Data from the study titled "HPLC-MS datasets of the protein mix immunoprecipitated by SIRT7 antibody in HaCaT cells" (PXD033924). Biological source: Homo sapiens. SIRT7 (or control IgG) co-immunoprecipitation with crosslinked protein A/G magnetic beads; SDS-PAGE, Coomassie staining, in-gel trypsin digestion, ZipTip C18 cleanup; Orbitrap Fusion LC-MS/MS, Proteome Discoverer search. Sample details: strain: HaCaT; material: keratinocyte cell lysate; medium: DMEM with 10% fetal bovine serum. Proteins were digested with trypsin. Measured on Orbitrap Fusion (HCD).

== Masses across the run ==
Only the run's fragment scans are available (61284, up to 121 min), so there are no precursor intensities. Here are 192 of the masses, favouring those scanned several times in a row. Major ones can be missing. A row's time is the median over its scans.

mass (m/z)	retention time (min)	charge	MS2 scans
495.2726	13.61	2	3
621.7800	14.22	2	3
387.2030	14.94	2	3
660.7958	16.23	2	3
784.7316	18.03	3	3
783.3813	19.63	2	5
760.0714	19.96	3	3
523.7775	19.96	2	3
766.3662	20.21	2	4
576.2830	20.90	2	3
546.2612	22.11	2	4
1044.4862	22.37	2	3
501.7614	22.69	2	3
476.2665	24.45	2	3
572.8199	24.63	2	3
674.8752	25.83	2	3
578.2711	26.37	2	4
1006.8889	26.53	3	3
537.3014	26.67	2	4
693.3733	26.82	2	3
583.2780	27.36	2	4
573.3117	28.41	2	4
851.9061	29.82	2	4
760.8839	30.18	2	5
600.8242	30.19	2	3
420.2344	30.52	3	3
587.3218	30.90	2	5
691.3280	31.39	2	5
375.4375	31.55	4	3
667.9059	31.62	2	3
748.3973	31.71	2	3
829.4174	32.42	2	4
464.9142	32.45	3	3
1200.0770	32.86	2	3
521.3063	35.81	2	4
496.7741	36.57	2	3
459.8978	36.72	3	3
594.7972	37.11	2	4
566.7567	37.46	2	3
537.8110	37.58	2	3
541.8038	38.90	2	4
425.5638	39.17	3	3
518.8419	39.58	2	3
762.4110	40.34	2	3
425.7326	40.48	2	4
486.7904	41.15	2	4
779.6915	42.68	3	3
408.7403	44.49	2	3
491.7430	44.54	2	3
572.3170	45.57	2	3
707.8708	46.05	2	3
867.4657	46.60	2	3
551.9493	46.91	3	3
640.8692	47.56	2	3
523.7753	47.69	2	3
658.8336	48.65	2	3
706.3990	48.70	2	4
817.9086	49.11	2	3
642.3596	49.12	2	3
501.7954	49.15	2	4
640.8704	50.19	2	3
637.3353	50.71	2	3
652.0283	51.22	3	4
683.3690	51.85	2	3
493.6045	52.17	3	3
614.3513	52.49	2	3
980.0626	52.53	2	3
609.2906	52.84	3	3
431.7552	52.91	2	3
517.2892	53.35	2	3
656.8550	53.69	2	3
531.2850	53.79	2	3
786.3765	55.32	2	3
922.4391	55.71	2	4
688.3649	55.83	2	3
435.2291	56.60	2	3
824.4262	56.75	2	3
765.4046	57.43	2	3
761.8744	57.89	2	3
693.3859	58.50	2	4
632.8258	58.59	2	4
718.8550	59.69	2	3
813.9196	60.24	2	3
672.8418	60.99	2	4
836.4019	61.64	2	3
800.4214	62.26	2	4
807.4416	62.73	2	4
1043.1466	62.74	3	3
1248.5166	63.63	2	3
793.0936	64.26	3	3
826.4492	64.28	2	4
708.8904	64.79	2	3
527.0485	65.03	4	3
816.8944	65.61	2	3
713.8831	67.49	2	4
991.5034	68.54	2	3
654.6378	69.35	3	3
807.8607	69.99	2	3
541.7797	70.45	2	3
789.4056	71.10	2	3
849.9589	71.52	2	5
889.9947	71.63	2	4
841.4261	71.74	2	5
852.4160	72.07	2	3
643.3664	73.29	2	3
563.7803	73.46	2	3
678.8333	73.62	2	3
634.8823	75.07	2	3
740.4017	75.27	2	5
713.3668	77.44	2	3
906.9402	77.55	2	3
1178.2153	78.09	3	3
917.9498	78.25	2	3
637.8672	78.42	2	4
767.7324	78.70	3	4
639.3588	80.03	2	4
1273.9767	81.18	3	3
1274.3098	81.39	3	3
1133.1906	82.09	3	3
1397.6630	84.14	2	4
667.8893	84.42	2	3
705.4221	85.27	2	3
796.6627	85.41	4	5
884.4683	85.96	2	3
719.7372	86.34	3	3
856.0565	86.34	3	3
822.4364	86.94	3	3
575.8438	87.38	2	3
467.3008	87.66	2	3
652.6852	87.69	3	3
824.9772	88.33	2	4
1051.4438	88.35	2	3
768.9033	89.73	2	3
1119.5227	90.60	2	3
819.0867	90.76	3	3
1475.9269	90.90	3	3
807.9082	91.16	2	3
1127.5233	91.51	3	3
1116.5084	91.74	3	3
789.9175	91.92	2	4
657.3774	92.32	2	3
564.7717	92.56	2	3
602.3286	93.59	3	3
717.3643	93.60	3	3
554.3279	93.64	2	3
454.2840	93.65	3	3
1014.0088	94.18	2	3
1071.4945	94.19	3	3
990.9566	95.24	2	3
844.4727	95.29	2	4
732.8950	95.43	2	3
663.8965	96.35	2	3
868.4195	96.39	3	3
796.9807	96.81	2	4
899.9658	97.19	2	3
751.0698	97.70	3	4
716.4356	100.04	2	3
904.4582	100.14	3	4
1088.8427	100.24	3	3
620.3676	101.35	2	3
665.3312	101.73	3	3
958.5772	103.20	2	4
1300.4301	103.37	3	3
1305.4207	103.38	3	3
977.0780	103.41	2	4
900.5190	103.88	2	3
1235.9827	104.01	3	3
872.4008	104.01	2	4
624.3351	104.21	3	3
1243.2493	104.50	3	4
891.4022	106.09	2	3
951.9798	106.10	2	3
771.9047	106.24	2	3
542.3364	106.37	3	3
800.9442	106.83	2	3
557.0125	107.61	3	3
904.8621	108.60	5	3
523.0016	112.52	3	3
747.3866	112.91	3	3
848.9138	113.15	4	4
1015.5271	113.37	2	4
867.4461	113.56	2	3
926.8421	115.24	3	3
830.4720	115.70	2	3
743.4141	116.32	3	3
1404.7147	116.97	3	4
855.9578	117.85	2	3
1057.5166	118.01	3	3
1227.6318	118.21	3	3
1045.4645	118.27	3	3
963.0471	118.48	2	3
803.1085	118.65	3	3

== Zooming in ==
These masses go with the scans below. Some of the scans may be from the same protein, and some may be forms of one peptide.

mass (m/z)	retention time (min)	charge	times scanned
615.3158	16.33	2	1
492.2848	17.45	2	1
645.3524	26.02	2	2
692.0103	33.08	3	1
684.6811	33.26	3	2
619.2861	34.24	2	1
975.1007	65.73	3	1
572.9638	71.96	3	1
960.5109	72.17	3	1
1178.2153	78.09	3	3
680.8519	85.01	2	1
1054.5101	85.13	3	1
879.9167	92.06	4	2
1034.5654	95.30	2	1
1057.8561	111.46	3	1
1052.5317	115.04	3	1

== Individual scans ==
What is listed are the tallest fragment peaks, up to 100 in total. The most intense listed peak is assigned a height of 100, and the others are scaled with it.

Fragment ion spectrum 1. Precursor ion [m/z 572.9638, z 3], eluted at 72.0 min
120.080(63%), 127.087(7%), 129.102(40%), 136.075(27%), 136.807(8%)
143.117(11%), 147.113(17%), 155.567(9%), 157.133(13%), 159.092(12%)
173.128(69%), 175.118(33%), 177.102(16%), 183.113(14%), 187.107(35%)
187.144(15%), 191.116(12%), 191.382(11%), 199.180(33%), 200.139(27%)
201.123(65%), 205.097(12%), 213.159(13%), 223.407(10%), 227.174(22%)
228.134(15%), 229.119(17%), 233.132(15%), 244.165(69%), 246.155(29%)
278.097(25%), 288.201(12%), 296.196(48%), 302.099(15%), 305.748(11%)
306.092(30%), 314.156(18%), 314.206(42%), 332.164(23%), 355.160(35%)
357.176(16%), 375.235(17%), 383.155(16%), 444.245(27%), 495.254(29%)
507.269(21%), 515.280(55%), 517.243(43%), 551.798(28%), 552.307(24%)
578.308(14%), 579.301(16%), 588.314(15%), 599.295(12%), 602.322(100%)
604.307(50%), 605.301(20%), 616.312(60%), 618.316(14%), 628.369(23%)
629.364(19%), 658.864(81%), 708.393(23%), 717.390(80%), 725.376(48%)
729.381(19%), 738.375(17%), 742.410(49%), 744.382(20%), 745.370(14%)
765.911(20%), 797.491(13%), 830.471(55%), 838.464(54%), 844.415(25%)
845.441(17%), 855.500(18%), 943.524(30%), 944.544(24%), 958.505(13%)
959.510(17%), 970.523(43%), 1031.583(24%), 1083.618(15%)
Assignments:
y1: 175.12
y2: 246.16
b3: 302.10
b4-H2O: 383.16
y8 2+: 495.25
y9 2+: 551.80
y10 2+: 602.32
y11 2+: 658.86
y12 2+: 708.39
y13 2+: 765.91
b9: 970.52
Shortlist:
#1 EGDVLTLLESEREAR: 0.99
Source protein: Small ribosomal subunit protein eS28 (RPS28, P62857)
Probably co-isolated: LSLLLNDISR, charge 2, m/z 572.34; its peaks: b2 201.12, b3 314.21, y3 375.24, y5 604.31, y6 717.39, y7 830.47

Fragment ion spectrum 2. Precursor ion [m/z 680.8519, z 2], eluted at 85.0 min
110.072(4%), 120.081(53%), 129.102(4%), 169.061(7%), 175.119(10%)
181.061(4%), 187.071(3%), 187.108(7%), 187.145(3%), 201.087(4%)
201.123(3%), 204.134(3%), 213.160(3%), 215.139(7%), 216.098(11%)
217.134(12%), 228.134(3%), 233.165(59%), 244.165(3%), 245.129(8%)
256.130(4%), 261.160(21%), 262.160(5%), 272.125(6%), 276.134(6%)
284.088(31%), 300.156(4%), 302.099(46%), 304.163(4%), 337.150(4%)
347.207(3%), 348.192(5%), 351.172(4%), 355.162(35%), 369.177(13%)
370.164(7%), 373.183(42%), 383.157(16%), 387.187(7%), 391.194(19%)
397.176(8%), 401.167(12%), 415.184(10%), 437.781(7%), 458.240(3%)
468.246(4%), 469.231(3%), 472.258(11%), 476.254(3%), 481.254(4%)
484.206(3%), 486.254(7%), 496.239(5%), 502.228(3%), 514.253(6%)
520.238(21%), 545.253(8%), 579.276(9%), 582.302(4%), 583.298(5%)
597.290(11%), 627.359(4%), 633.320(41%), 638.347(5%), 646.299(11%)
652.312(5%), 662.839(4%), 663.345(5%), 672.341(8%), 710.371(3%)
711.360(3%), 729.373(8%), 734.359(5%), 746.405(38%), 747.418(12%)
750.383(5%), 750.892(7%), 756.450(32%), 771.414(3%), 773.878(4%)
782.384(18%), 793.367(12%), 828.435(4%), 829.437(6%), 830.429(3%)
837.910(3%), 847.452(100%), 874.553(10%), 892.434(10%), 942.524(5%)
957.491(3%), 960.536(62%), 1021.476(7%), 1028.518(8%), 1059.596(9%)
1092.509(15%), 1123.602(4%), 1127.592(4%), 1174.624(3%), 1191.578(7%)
Assignments:
b2-H2O: 169.06
y1: 175.12
b2: 187.07
int(LT-CO): 187.15
int(VL): 213.16
int(LT): 215.14
int(GDV): 272.13
b3-H2O: 284.09
b3: 302.10
y2: 304.16
y3-H2O: 373.18
b4-H2O: 383.16
y3: 391.19
b4: 401.17
y8-NH3 2+: 472.26
a5: 486.25
b5-H2O: 496.24
y4-H2O: 502.23
b5: 514.25
y4: 520.24
b6-H2O: 597.29
y5: 633.32
parent-NH3 2+: 672.34
b7-H2O: 710.37
y6-NH3: 729.37
y6: 746.41
y7-H2O: 829.44
y7-NH3: 830.43
y7: 847.45
y8-H2O: 942.52
y8: 960.54
y9: 1059.60
y10: 1174.62
Shortlist:
#1 EGDVLTLLESER: 0.99
Source protein: Small ribosomal subunit protein eS28 (RPS28, P62857)
Probably co-isolated: FLSQPFQVAEVFTGHM[Oxidation]GK, charge 3, m/z 680.34; its peaks: y2 204.13, b2 261.16, b3 348.19, y3 351.17, b4 476.25, y5 545.25, y6 646.30, y7 793.37, y8 892.43, y9 1021.48, y10 1092.51, y11 1191.58

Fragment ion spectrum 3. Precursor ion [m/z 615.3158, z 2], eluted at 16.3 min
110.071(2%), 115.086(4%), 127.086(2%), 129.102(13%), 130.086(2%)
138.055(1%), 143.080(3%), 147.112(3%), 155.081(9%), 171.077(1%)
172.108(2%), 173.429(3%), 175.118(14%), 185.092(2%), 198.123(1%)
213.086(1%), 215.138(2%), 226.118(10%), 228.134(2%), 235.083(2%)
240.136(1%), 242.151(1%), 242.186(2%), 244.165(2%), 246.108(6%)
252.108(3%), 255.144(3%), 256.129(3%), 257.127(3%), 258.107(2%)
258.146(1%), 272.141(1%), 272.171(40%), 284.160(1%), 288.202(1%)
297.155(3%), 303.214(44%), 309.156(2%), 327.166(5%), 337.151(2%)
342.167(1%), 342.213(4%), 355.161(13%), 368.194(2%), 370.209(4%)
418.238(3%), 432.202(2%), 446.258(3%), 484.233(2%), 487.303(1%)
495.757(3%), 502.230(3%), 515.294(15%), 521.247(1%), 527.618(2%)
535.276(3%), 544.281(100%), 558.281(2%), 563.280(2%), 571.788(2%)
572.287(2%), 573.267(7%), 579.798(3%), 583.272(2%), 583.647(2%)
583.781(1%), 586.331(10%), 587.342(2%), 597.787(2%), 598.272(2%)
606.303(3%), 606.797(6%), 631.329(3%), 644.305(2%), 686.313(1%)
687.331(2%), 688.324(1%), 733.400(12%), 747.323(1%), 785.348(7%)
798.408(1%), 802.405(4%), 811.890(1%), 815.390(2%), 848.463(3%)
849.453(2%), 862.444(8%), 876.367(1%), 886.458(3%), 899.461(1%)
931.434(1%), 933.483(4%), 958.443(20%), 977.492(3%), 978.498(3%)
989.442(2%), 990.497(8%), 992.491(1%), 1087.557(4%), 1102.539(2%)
Assignments:
a2: 115.09
int(PG-CO): 127.09
b2: 143.08
int(PG): 155.08
y1: 175.12
int(PN[Deamidated]-CO): 185.09
int(PN[Deamidated]): 213.09
int(APG): 226.12
b3: 240.14
int(GAE): 258.11
b4: 297.16
y2: 303.21
int(PGAE): 355.16
b5: 368.19
y3: 418.24
y9 2+: 495.76
int(PGAEF): 502.23
y4: 515.29
y10-H2O 2+: 535.28
y10 2+: 544.28
int(PGAEFA): 573.27
y11 2+: 579.80
y5: 586.33
parent-H2O 2+: 606.30
parent-NH3 2+: 606.80
b7: 644.31
y6: 733.40
y7: 862.44
y8: 933.48
y9: 990.50
y10: 1087.56
Shortlist:
#1 AAPGAEFAPN[Deamidated]KR: 0.99
Source protein: Non-POU domain-containing octamer-binding protein (NONO, Q15233)

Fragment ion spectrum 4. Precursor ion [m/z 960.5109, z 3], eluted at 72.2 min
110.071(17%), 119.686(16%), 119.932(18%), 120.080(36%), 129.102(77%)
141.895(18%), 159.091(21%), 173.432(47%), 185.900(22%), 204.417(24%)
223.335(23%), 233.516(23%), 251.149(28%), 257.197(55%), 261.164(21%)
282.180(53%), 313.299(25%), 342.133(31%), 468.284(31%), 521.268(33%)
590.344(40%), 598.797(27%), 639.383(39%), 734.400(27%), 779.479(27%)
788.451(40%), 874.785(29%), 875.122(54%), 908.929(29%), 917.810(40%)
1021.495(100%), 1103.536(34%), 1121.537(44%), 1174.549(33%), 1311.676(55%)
Assignments:
imm(H): 110.07
b2 2+: 129.10
b2: 257.20
int(PAL): 282.18
int(PALVS): 468.28
y4: 521.27
b12 2+: 639.38
b15 2+: 788.45
y19 2+: 1021.50
y10: 1103.54
y21 2+: 1121.54
y11: 1174.55
y25 2+: 1311.68
Shortlist:
#1 KKPALVSIPEDVVQAEAGGMHTVC[+71.0371]LSK selected as M+1: 0.90
Source protein: Regulator of chromosome condensation (RCC1, P18754)

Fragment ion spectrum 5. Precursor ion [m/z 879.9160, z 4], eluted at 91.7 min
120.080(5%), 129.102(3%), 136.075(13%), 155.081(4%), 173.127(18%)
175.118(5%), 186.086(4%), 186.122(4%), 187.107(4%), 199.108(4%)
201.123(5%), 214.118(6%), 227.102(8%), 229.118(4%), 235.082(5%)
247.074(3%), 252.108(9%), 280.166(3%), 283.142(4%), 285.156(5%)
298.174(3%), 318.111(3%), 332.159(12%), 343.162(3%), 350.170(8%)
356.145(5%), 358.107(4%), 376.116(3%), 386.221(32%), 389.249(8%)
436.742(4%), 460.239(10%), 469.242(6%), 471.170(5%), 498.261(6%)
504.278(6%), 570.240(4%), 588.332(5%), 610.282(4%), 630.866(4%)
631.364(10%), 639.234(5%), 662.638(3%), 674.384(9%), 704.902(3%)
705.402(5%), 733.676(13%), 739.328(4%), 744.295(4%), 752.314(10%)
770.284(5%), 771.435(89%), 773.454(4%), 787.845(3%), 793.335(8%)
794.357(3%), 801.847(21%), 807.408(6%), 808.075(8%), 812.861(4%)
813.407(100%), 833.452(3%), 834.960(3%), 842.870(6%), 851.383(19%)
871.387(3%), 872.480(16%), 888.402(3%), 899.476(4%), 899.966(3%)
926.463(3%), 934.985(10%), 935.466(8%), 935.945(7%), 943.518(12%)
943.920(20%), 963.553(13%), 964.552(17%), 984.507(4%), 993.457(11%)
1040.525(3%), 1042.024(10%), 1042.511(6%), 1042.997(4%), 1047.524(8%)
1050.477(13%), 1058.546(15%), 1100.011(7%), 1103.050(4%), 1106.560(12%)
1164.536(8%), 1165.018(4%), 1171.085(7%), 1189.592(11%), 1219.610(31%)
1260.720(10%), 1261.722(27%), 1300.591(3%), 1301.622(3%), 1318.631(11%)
Assignments:
imm(F): 120.08
int(PG): 155.08
y1: 175.12
int(GQ): 186.09
y3-H2O 2+: 186.12
int(TP): 199.11
int(VE-CO): 201.12
int(VN): 214.12
int(VE): 229.12
b2-NH3: 235.08
int(MD): 247.07
b2: 252.11
int(VGQ): 285.16
int(MDA): 318.11
int(NVE): 343.16
int(EMD-H2O): 358.11
int(EMD): 376.12
y7 2+: 386.22
y3: 389.25
y8 2+: 436.74
y4: 504.28
b5: 639.23
b17 3+: 662.64
y6: 674.38
b19 3+: 733.68
b12 2+: 752.31
b6: 770.28
y7: 771.44
b13-NH3 2+: 793.34
b13 2+: 801.85
y15-NH3 2+: 807.41
b14-NH3 2+: 842.87
b14 2+: 851.38
b15-NH3 2+: 871.39
y8: 872.48
y9: 943.52
b16 2+: 943.92
b17 2+: 993.46
y10-H2O: 1040.53
b18 2+: 1050.48
y10: 1058.55
b19 2+: 1100.01
b20 2+: 1164.54
y11: 1189.59
y12-NH3: 1301.62
y12: 1318.63
Shortlist:
#1 NHEEEMKEFSNQVVGQVNVEMDATPGIDLTR: 0.99
Source protein: Keratin, type I cytoskeletal 13 (KRT13, P13646) (or a close relative)

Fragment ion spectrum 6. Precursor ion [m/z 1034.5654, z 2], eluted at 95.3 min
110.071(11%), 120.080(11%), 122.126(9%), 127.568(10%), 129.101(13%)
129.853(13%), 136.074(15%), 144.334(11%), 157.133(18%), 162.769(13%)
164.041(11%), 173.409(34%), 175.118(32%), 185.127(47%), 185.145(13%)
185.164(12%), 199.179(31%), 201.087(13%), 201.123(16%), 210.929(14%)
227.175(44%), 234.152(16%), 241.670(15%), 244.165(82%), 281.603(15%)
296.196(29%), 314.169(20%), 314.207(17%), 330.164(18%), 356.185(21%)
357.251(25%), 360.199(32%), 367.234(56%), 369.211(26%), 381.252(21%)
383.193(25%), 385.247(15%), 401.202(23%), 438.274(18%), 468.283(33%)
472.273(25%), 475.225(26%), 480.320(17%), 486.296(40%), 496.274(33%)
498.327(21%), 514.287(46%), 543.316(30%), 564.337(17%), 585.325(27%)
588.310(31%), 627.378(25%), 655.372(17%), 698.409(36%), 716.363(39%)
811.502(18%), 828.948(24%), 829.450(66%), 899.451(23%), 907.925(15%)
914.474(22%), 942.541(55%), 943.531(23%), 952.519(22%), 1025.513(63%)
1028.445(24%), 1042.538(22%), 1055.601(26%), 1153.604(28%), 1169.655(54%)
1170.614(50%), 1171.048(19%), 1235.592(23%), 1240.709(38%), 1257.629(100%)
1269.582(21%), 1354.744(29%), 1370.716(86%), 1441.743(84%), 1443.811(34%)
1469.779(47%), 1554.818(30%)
Assignments:
y1-H2O: 129.10
a2: 157.13
b2: 185.13
y2: 244.17
int(SLL-H2O): 296.20
b3: 314.17
int(SLL): 314.21
int(ESL): 330.16
y3: 357.25
b4-H2O: 383.19
int(SLLA): 385.25
b4: 401.20
y4: 472.27
b5-H2O: 496.27
b5: 514.29
y5: 543.32
b6: 627.38
b7: 698.41
b8: 811.50
y8: 914.47
y9-NH3: 1025.51
y9: 1042.54
y10: 1170.61
y11: 1257.63
y12: 1370.72
y13: 1441.74
y14: 1554.82
Shortlist:
#1 LAESLLALSQQEELADLPK: 0.99
Source protein: U3 small nucleolar RNA-associated protein 14 homolog A (UTP14A, Q9BVJ6)
Probably co-isolated: ILTATVDNANILLQIDNAR, charge 2, m/z 1034.58; its peaks: y1 175.12, b2 227.18, y3 360.20, y4 475.23, y5 588.31, y6 716.36, y7 829.45, y8 942.54, y10 1169.66, y12 1354.74

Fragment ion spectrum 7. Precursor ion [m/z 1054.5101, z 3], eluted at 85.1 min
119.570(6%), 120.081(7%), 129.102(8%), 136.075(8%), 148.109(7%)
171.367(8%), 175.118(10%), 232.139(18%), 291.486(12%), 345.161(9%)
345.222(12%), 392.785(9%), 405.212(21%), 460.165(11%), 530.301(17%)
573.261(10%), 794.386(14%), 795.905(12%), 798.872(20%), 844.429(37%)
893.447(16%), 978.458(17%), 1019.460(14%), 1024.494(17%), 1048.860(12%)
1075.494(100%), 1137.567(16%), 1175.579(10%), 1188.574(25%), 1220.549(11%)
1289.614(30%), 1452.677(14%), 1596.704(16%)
Assignments:
imm(Y): 136.08
y1: 175.12
y2: 232.14
y3: 345.22
y5: 530.30
b8: 794.39
b16 2+: 798.87
y8: 844.43
b9: 893.45
b19-H2O 2+: 978.46
b10: 1024.49
y10: 1075.49
b11: 1137.57
y22-H2O 2+: 1175.58
y11: 1188.57
y12: 1289.61
y13: 1452.68
b16: 1596.70
Shortlist:
#1 VASGNDHLVMLTADGDLYTLGC[+71.0371]GEQGQLGR: 0.90
Source protein: Regulator of chromosome condensation (RCC1, P18754)

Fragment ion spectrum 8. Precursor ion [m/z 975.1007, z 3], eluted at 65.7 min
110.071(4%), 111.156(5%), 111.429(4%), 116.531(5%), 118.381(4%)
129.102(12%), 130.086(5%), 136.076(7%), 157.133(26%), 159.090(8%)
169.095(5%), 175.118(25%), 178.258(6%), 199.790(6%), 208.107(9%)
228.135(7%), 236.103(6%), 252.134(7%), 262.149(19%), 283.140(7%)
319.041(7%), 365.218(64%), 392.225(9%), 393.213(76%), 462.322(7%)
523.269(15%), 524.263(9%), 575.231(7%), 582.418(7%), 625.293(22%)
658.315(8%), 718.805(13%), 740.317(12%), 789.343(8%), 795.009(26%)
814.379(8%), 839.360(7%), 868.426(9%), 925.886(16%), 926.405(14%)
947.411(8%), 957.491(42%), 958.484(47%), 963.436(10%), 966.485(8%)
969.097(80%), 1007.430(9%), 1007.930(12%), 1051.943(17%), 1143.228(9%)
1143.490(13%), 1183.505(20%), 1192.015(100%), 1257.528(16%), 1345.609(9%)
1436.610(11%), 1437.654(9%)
Assignments:
imm(Y): 136.08
int(PA): 169.10
y1: 175.12
b2-H2O: 208.11
y2: 262.15
int(PGQ): 283.14
b4-H2O: 392.23
b4-NH3: 393.21
b5-H2O: 523.27
b5-NH3: 524.26
y5: 625.29
y12 2+: 718.81
y6: 740.32
y7: 868.43
y16 2+: 925.89
parent-H2O 3+: 969.10
y17 2+: 1007.43
y17 2+ iso1: 1007.93
y20 2+: 1143.49
y21-NH3 2+: 1183.51
y21 2+: 1192.02
y22 2+: 1257.53
y12: 1436.61
Shortlist:
#1 QPAIMPGQSYGLEDGSC[+71.0371]SYKDFSESR: 0.90
Source protein: Heterogeneous nuclear ribonucleoprotein L (HNRNPL, P14866)

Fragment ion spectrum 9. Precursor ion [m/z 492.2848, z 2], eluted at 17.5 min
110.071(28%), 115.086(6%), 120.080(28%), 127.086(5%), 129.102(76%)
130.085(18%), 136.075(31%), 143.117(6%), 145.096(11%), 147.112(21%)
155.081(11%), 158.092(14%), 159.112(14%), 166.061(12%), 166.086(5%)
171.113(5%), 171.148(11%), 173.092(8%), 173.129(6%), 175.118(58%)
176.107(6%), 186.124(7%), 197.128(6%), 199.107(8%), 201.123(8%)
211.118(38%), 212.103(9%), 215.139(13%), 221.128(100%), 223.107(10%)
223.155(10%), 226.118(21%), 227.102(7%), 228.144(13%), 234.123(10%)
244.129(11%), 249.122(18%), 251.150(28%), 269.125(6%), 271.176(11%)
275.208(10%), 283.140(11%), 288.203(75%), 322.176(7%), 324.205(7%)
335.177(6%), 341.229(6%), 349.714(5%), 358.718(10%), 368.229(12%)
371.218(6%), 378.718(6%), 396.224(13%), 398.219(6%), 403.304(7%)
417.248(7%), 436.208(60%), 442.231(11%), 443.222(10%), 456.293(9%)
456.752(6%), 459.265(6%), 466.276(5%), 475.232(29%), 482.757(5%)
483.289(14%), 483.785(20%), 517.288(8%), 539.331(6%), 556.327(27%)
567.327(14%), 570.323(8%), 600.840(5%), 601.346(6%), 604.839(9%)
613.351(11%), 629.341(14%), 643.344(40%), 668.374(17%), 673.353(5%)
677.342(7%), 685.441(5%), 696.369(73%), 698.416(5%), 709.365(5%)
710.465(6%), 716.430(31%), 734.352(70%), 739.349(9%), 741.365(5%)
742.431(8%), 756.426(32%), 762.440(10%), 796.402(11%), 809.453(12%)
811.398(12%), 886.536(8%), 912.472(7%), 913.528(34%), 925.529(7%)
Assignments:
y1-NH3: 158.09
y1: 175.12
b2-NH3: 211.12
b2: 228.14
y2-NH3: 271.18
y2: 288.20
y5 2+: 322.18
b3-NH3: 324.21
b3: 341.23
y6 2+: 378.72
b7-H2O 2+: 396.22
y3: 417.25
a5: 539.33
b5: 567.33
y5: 643.34
a6: 668.37
b6: 696.37
y6: 756.43
b7: 809.45
Shortlist:
#1 ARLPEELR: 0.98
Source protein: Tyrosine-protein kinase BAZ1B (BAZ1B, Q9UIG0)

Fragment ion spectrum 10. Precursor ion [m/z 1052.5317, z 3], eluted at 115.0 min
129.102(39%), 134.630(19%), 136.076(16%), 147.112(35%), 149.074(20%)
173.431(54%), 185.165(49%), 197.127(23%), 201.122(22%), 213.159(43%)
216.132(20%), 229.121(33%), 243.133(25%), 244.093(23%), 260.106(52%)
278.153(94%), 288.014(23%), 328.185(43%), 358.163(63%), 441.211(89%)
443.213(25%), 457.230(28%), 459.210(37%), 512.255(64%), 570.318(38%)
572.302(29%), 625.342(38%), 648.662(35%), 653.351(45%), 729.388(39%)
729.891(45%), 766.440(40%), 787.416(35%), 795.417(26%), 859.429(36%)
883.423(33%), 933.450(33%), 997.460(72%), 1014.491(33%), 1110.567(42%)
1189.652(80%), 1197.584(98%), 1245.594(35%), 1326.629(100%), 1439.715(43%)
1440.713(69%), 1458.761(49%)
Assignments:
y1-H2O: 129.10
imm(Y): 136.08
y1: 147.11
a2: 185.17
int(LS): 201.12
b2: 213.16
int(LD): 229.12
int(EL): 243.13
int(NE): 244.09
int(MQ): 260.11
y2: 278.15
b3: 328.19
int(LDE): 358.16
y3: 441.21
int(EELA): 443.21
b4: 457.23
int(DELT): 459.21
y4: 512.26
b5: 570.32
y5: 625.34
b6-H2O: 653.35
b13 2+: 729.39
b13 2+ iso1: 729.89
b7-H2O: 766.44
y7: 883.42
y8: 997.46
y9: 1110.57
y10: 1197.58
y11: 1326.63
y12: 1439.72
y12 iso1: 1440.71
Shortlist:
#1 VLDELTLSKTDLEMQIESLNEELAYMK: 0.99
Source protein: Keratin, type I cytoskeletal 13 (KRT13, P13646) (or a close relative)

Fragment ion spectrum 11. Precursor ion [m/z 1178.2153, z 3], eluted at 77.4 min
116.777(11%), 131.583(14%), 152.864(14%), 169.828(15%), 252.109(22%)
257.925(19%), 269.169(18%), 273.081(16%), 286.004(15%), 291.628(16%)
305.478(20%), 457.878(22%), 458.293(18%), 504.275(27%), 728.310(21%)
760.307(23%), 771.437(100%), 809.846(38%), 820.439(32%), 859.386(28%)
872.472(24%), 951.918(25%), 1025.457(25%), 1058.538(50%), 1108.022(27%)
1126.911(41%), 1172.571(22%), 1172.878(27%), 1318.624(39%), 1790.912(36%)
Relative to scan 5, the neutral mass is about 15.99 Da heavier. Recurring here: scan 5's b2, y4, y7, y8, y10 and y12. Shifted by that mass, divided by the ion's charge: scan 5's b12 2+ to 760.31, b13 2+ to 809.85, b14 2+ to 859.39, b16 2+ to 951.92, b19 2+ to 1108.02.
Assignments:
b2: 252.11
y4: 504.28
b12 2+: 760.31
y7: 771.44
b13 2+: 809.85
b14 2+: 859.39
y8: 872.47
b16 2+: 951.92
y10: 1058.54
b19 2+: 1108.02
y11-NH3: 1172.57
y12: 1318.62
Shortlist:
#1 NHEEEM[Oxidation]KEFSNQVVGQVNVEMDATPGIDLTR: 0.90
Source protein: Keratin, type I cytoskeletal 13 (KRT13, P13646) (or a close relative)

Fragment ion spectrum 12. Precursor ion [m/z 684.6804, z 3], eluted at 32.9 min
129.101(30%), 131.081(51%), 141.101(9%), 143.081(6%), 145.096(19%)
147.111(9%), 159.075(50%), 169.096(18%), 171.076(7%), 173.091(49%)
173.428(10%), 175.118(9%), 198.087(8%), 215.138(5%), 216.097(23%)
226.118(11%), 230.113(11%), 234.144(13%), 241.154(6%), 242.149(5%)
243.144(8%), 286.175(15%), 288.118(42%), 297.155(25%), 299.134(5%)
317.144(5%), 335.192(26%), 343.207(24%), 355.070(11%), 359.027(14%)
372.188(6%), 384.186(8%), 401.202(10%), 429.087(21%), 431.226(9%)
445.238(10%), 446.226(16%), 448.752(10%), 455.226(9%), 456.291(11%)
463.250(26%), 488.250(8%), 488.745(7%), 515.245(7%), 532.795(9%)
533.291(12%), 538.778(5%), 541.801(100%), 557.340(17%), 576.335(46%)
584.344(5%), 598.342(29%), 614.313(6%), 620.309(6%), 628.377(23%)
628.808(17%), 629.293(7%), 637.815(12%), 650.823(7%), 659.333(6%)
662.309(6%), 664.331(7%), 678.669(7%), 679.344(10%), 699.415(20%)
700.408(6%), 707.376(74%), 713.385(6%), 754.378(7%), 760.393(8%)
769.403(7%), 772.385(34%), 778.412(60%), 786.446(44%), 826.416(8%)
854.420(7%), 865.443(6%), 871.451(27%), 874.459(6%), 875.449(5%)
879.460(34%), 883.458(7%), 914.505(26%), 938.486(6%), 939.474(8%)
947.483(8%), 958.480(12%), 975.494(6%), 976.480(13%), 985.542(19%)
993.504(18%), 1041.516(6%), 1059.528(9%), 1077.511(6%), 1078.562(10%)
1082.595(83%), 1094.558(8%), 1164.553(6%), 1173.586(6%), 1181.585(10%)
Assignments:
y1-H2O: 129.10
a2: 131.08
int(TA-CO): 145.10
y1: 147.11
b2: 159.08
int(TA): 173.09
int(TN-H2O): 198.09
int(TN): 216.10
int(QT): 230.11
y2: 234.14
int(IQ): 242.15
int(NK): 243.14
b3: 288.12
int(TNT-H2O): 299.13
int(TNT): 317.14
y3: 335.19
int(NKE): 372.19
b4: 401.20
y8-H2O 2+: 431.23
y4-H2O: 445.24
y4-NH3: 446.23
y4: 463.25
y9-H2O 2+: 488.25
y9-NH3 2+: 488.75
b5: 515.25
y10-H2O 2+: 538.78
y5: 576.34
b12-H2O 2+: 628.81
b12-NH3 2+: 629.29
b12 2+: 637.82
b13-H2O 2+: 664.33
parent-H2O 3+: 678.67
y6: 707.38
b7-H2O: 754.38
y7-H2O: 760.39
y14 2+: 769.40
b7: 772.39
y7: 778.41
y15 2+: 826.42
b8-NH3: 854.42
b8: 871.45
y16-NH3 2+: 874.46
y8: 879.46
y17-H2O 2+: 938.49
y17 2+: 947.48
b9: 958.48
y9-H2O: 975.49
y9-NH3: 976.48
y9: 993.50
b10-H2O: 1041.52
b10: 1059.53
y10-NH3: 1077.51
y10: 1094.56
y11-NH3: 1164.55
b11: 1173.59
y11: 1181.59
Shortlist:
#1 SAELNKEVSTNTAMIQTSK: 0.99
Source protein: Keratin, type I cytoskeletal 13 (KRT13, P13646) (or a close relative)

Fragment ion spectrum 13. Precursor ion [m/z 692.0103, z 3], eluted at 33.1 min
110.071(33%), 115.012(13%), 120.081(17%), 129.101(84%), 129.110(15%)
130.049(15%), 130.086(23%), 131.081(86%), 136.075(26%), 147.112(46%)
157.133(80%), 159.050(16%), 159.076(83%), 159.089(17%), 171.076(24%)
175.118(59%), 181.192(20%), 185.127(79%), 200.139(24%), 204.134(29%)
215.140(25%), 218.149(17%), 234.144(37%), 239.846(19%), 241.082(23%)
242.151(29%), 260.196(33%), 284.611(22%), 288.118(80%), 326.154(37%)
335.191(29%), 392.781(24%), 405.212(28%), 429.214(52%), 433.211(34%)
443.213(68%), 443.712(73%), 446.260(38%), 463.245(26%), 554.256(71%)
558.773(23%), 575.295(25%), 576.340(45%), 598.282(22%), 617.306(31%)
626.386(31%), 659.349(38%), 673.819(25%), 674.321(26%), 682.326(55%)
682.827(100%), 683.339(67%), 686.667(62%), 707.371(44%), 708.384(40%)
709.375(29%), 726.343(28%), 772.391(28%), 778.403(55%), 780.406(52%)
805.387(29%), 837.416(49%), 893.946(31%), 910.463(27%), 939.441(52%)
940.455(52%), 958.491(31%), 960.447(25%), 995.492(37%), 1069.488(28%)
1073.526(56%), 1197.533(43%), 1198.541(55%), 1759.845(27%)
Assignments: nothing assigned
Shortlist: no peptide assigned

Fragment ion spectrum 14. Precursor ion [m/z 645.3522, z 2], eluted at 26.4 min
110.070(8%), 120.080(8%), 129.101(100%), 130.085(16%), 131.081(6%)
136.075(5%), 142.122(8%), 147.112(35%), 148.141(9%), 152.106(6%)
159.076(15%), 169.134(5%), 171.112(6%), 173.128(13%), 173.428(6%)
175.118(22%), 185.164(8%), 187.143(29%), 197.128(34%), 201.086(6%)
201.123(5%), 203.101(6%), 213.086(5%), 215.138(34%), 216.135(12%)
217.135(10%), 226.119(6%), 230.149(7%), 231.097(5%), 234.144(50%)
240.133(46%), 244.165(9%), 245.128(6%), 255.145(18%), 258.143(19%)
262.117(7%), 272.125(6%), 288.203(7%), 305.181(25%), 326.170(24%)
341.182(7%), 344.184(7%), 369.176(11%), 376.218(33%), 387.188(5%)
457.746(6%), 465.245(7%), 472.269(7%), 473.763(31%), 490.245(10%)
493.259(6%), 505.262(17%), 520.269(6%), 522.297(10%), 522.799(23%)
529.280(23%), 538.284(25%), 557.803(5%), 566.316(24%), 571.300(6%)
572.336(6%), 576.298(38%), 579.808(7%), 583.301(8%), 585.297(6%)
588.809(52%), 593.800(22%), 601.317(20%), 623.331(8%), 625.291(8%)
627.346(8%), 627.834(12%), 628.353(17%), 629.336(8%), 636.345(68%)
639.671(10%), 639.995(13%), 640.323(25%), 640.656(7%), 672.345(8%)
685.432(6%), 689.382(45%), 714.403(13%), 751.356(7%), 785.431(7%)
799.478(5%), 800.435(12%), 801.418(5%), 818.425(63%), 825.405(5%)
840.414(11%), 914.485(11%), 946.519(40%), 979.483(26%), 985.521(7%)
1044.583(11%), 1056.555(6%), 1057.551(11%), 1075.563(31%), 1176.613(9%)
Assignments:
y1-H2O: 129.10
y1-NH3: 130.09
int(AS-CO): 131.08
y1: 147.11
int(AS): 159.08
a2: 187.14
b2-H2O: 197.13
int(AE): 201.09
int(TE-CO): 203.10
int(TE-H2O): 213.09
b2: 215.14
y2-H2O: 216.14
int(EK-CO): 230.15
int(TE): 231.10
y2: 234.14
int(EK-H2O): 240.13
int(EK): 258.14
int(AEA): 272.13
y3: 305.18
b3-H2O: 326.17
b3: 344.18
int(EKE-H2O): 369.18
y4: 376.22
int(EKE): 387.19
b8 2+: 457.75
y9-NH3 2+: 465.25
b4: 472.27
y9 2+: 473.76
b9 2+: 493.26
y5: 505.26
b10-NH3 2+: 520.27
y10-H2O 2+: 529.28
y10 2+: 538.28
y6: 576.30
y11-H2O 2+: 579.81
b5-H2O: 583.30
y11 2+: 588.81
b5: 601.32
parent-H2O 2+: 636.35
y7: 689.38
b6: 714.40
b7: 785.43
y8: 818.43
b8: 914.49
y9: 946.52
b9: 985.52
b10: 1056.56
y10-H2O: 1057.55
y10: 1075.56
y11: 1176.61
Shortlist:
#1 LTEKELAEAASK: 0.99
Source protein: Periphilin-1 (PPHLN1, Q8NEY8)

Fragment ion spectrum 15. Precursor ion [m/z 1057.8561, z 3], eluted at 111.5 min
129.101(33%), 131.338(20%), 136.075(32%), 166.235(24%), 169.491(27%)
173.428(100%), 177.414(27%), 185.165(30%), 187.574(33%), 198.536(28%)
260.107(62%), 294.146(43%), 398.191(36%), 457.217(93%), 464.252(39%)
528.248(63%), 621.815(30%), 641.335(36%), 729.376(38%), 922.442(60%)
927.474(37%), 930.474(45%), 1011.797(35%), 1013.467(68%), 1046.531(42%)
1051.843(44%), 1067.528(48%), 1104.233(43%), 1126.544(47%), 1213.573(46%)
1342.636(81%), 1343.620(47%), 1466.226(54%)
Assignments:
y1-H2O: 129.10
imm(Y): 136.08
a2: 185.17
int(MQ): 260.11
y2: 294.15
y3: 457.22
y4-CH4SO: 464.25
y4: 528.25
y5: 641.34
y15 2+: 922.44
y8: 1013.47
parent-H2O 3+: 1051.84
y9: 1126.54
y10: 1213.57
y11: 1342.64
Shortlist:
#1 VLDELTLSKTDLEMQIESLNEELAYM[Oxidation]K: 0.90
Source protein: Keratin, type I cytoskeletal 13 (KRT13, P13646) (or a close relative)

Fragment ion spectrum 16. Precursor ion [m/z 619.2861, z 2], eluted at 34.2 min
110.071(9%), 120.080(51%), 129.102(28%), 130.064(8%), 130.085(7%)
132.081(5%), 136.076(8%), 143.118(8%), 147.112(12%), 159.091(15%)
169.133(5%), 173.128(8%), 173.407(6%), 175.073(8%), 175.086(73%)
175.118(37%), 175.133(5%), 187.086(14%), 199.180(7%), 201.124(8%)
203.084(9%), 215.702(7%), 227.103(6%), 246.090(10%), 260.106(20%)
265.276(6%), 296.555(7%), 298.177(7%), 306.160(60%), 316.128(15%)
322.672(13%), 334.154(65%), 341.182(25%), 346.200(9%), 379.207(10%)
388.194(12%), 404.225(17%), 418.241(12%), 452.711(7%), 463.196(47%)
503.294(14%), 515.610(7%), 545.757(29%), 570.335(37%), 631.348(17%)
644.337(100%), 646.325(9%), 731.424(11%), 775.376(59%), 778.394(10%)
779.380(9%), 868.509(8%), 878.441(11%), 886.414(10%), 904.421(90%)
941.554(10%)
Assignments:
imm(F): 120.08
imm(W): 159.09
y1: 175.12
int(PE): 227.10
a2: 306.16
int(WE): 316.13
y5 2+: 322.67
b2: 334.15
y6 2+: 388.19
y3: 418.24
y7 2+: 452.71
b3: 463.20
y8 2+: 545.76
y5: 644.34
y6: 775.38
y7-H2O: 886.41
y7: 904.42
Shortlist:
#1 FWEMPEKDR: 0.99
Source protein: ESF1 homolog (ESF1, Q9H501)

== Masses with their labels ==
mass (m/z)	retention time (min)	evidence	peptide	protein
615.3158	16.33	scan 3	AAPGAEFAPN[Deamidated]KR	NONO
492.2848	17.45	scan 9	ARLPEELR	BAZ1B
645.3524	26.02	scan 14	LTEKELAEAASK	PPHLN1
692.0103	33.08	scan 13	unassigned	-
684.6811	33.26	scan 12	SAELNKEVSTNTAMIQTSK	KRT13 (or a close relative)
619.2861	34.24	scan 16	FWEMPEKDR	ESF1
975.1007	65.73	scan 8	QPAIMPGQSYGLEDGSC[+71.0371]SYKDFSESR	HNRNPL
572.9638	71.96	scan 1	EGDVLTLLESEREAR	RPS28
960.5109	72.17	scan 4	KKPALVSIPEDVVQAEAGGMHTVC[+71.0371]LSK selected as M+1	RCC1
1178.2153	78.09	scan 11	NHEEEM[Oxidation]KEFSNQVVGQVNVEMDATPGIDLTR	KRT13 (or a close relative)
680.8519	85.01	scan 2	EGDVLTLLESER	RPS28
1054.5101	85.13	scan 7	VASGNDHLVMLTADGDLYTLGC[+71.0371]GEQGQLGR	RCC1
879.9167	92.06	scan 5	NHEEEMKEFSNQVVGQVNVEMDATPGIDLTR	KRT13 (or a close relative)
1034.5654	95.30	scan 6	LAESLLALSQQEELADLPK	UTP14A
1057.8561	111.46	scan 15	VLDELTLSKTDLEMQIESLNEELAYM[Oxidation]K	KRT13 (or a close relative)
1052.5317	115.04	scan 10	VLDELTLSKTDLEMQIESLNEELAYMK	KRT13 (or a close relative)

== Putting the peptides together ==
- Scans 1 and 2: 2 peptides of Small ribosomal subunit protein eS28 (RPS28, P62857). These scans cover residues 52-66 of its 69 residues.
- Scans 4 and 7: 2 peptides of Regulator of chromosome condensation (RCC1, P18754). These scans cover residues 58-84 and 177-206 of its 421 residues.
- Scans 5, 10, 11, 12 and 15: 3 peptides of Keratin, type I cytoskeletal 13 (KRT13, P13646). These scans cover residues 214-240, 242-272 and 300-318 of its 458 residues.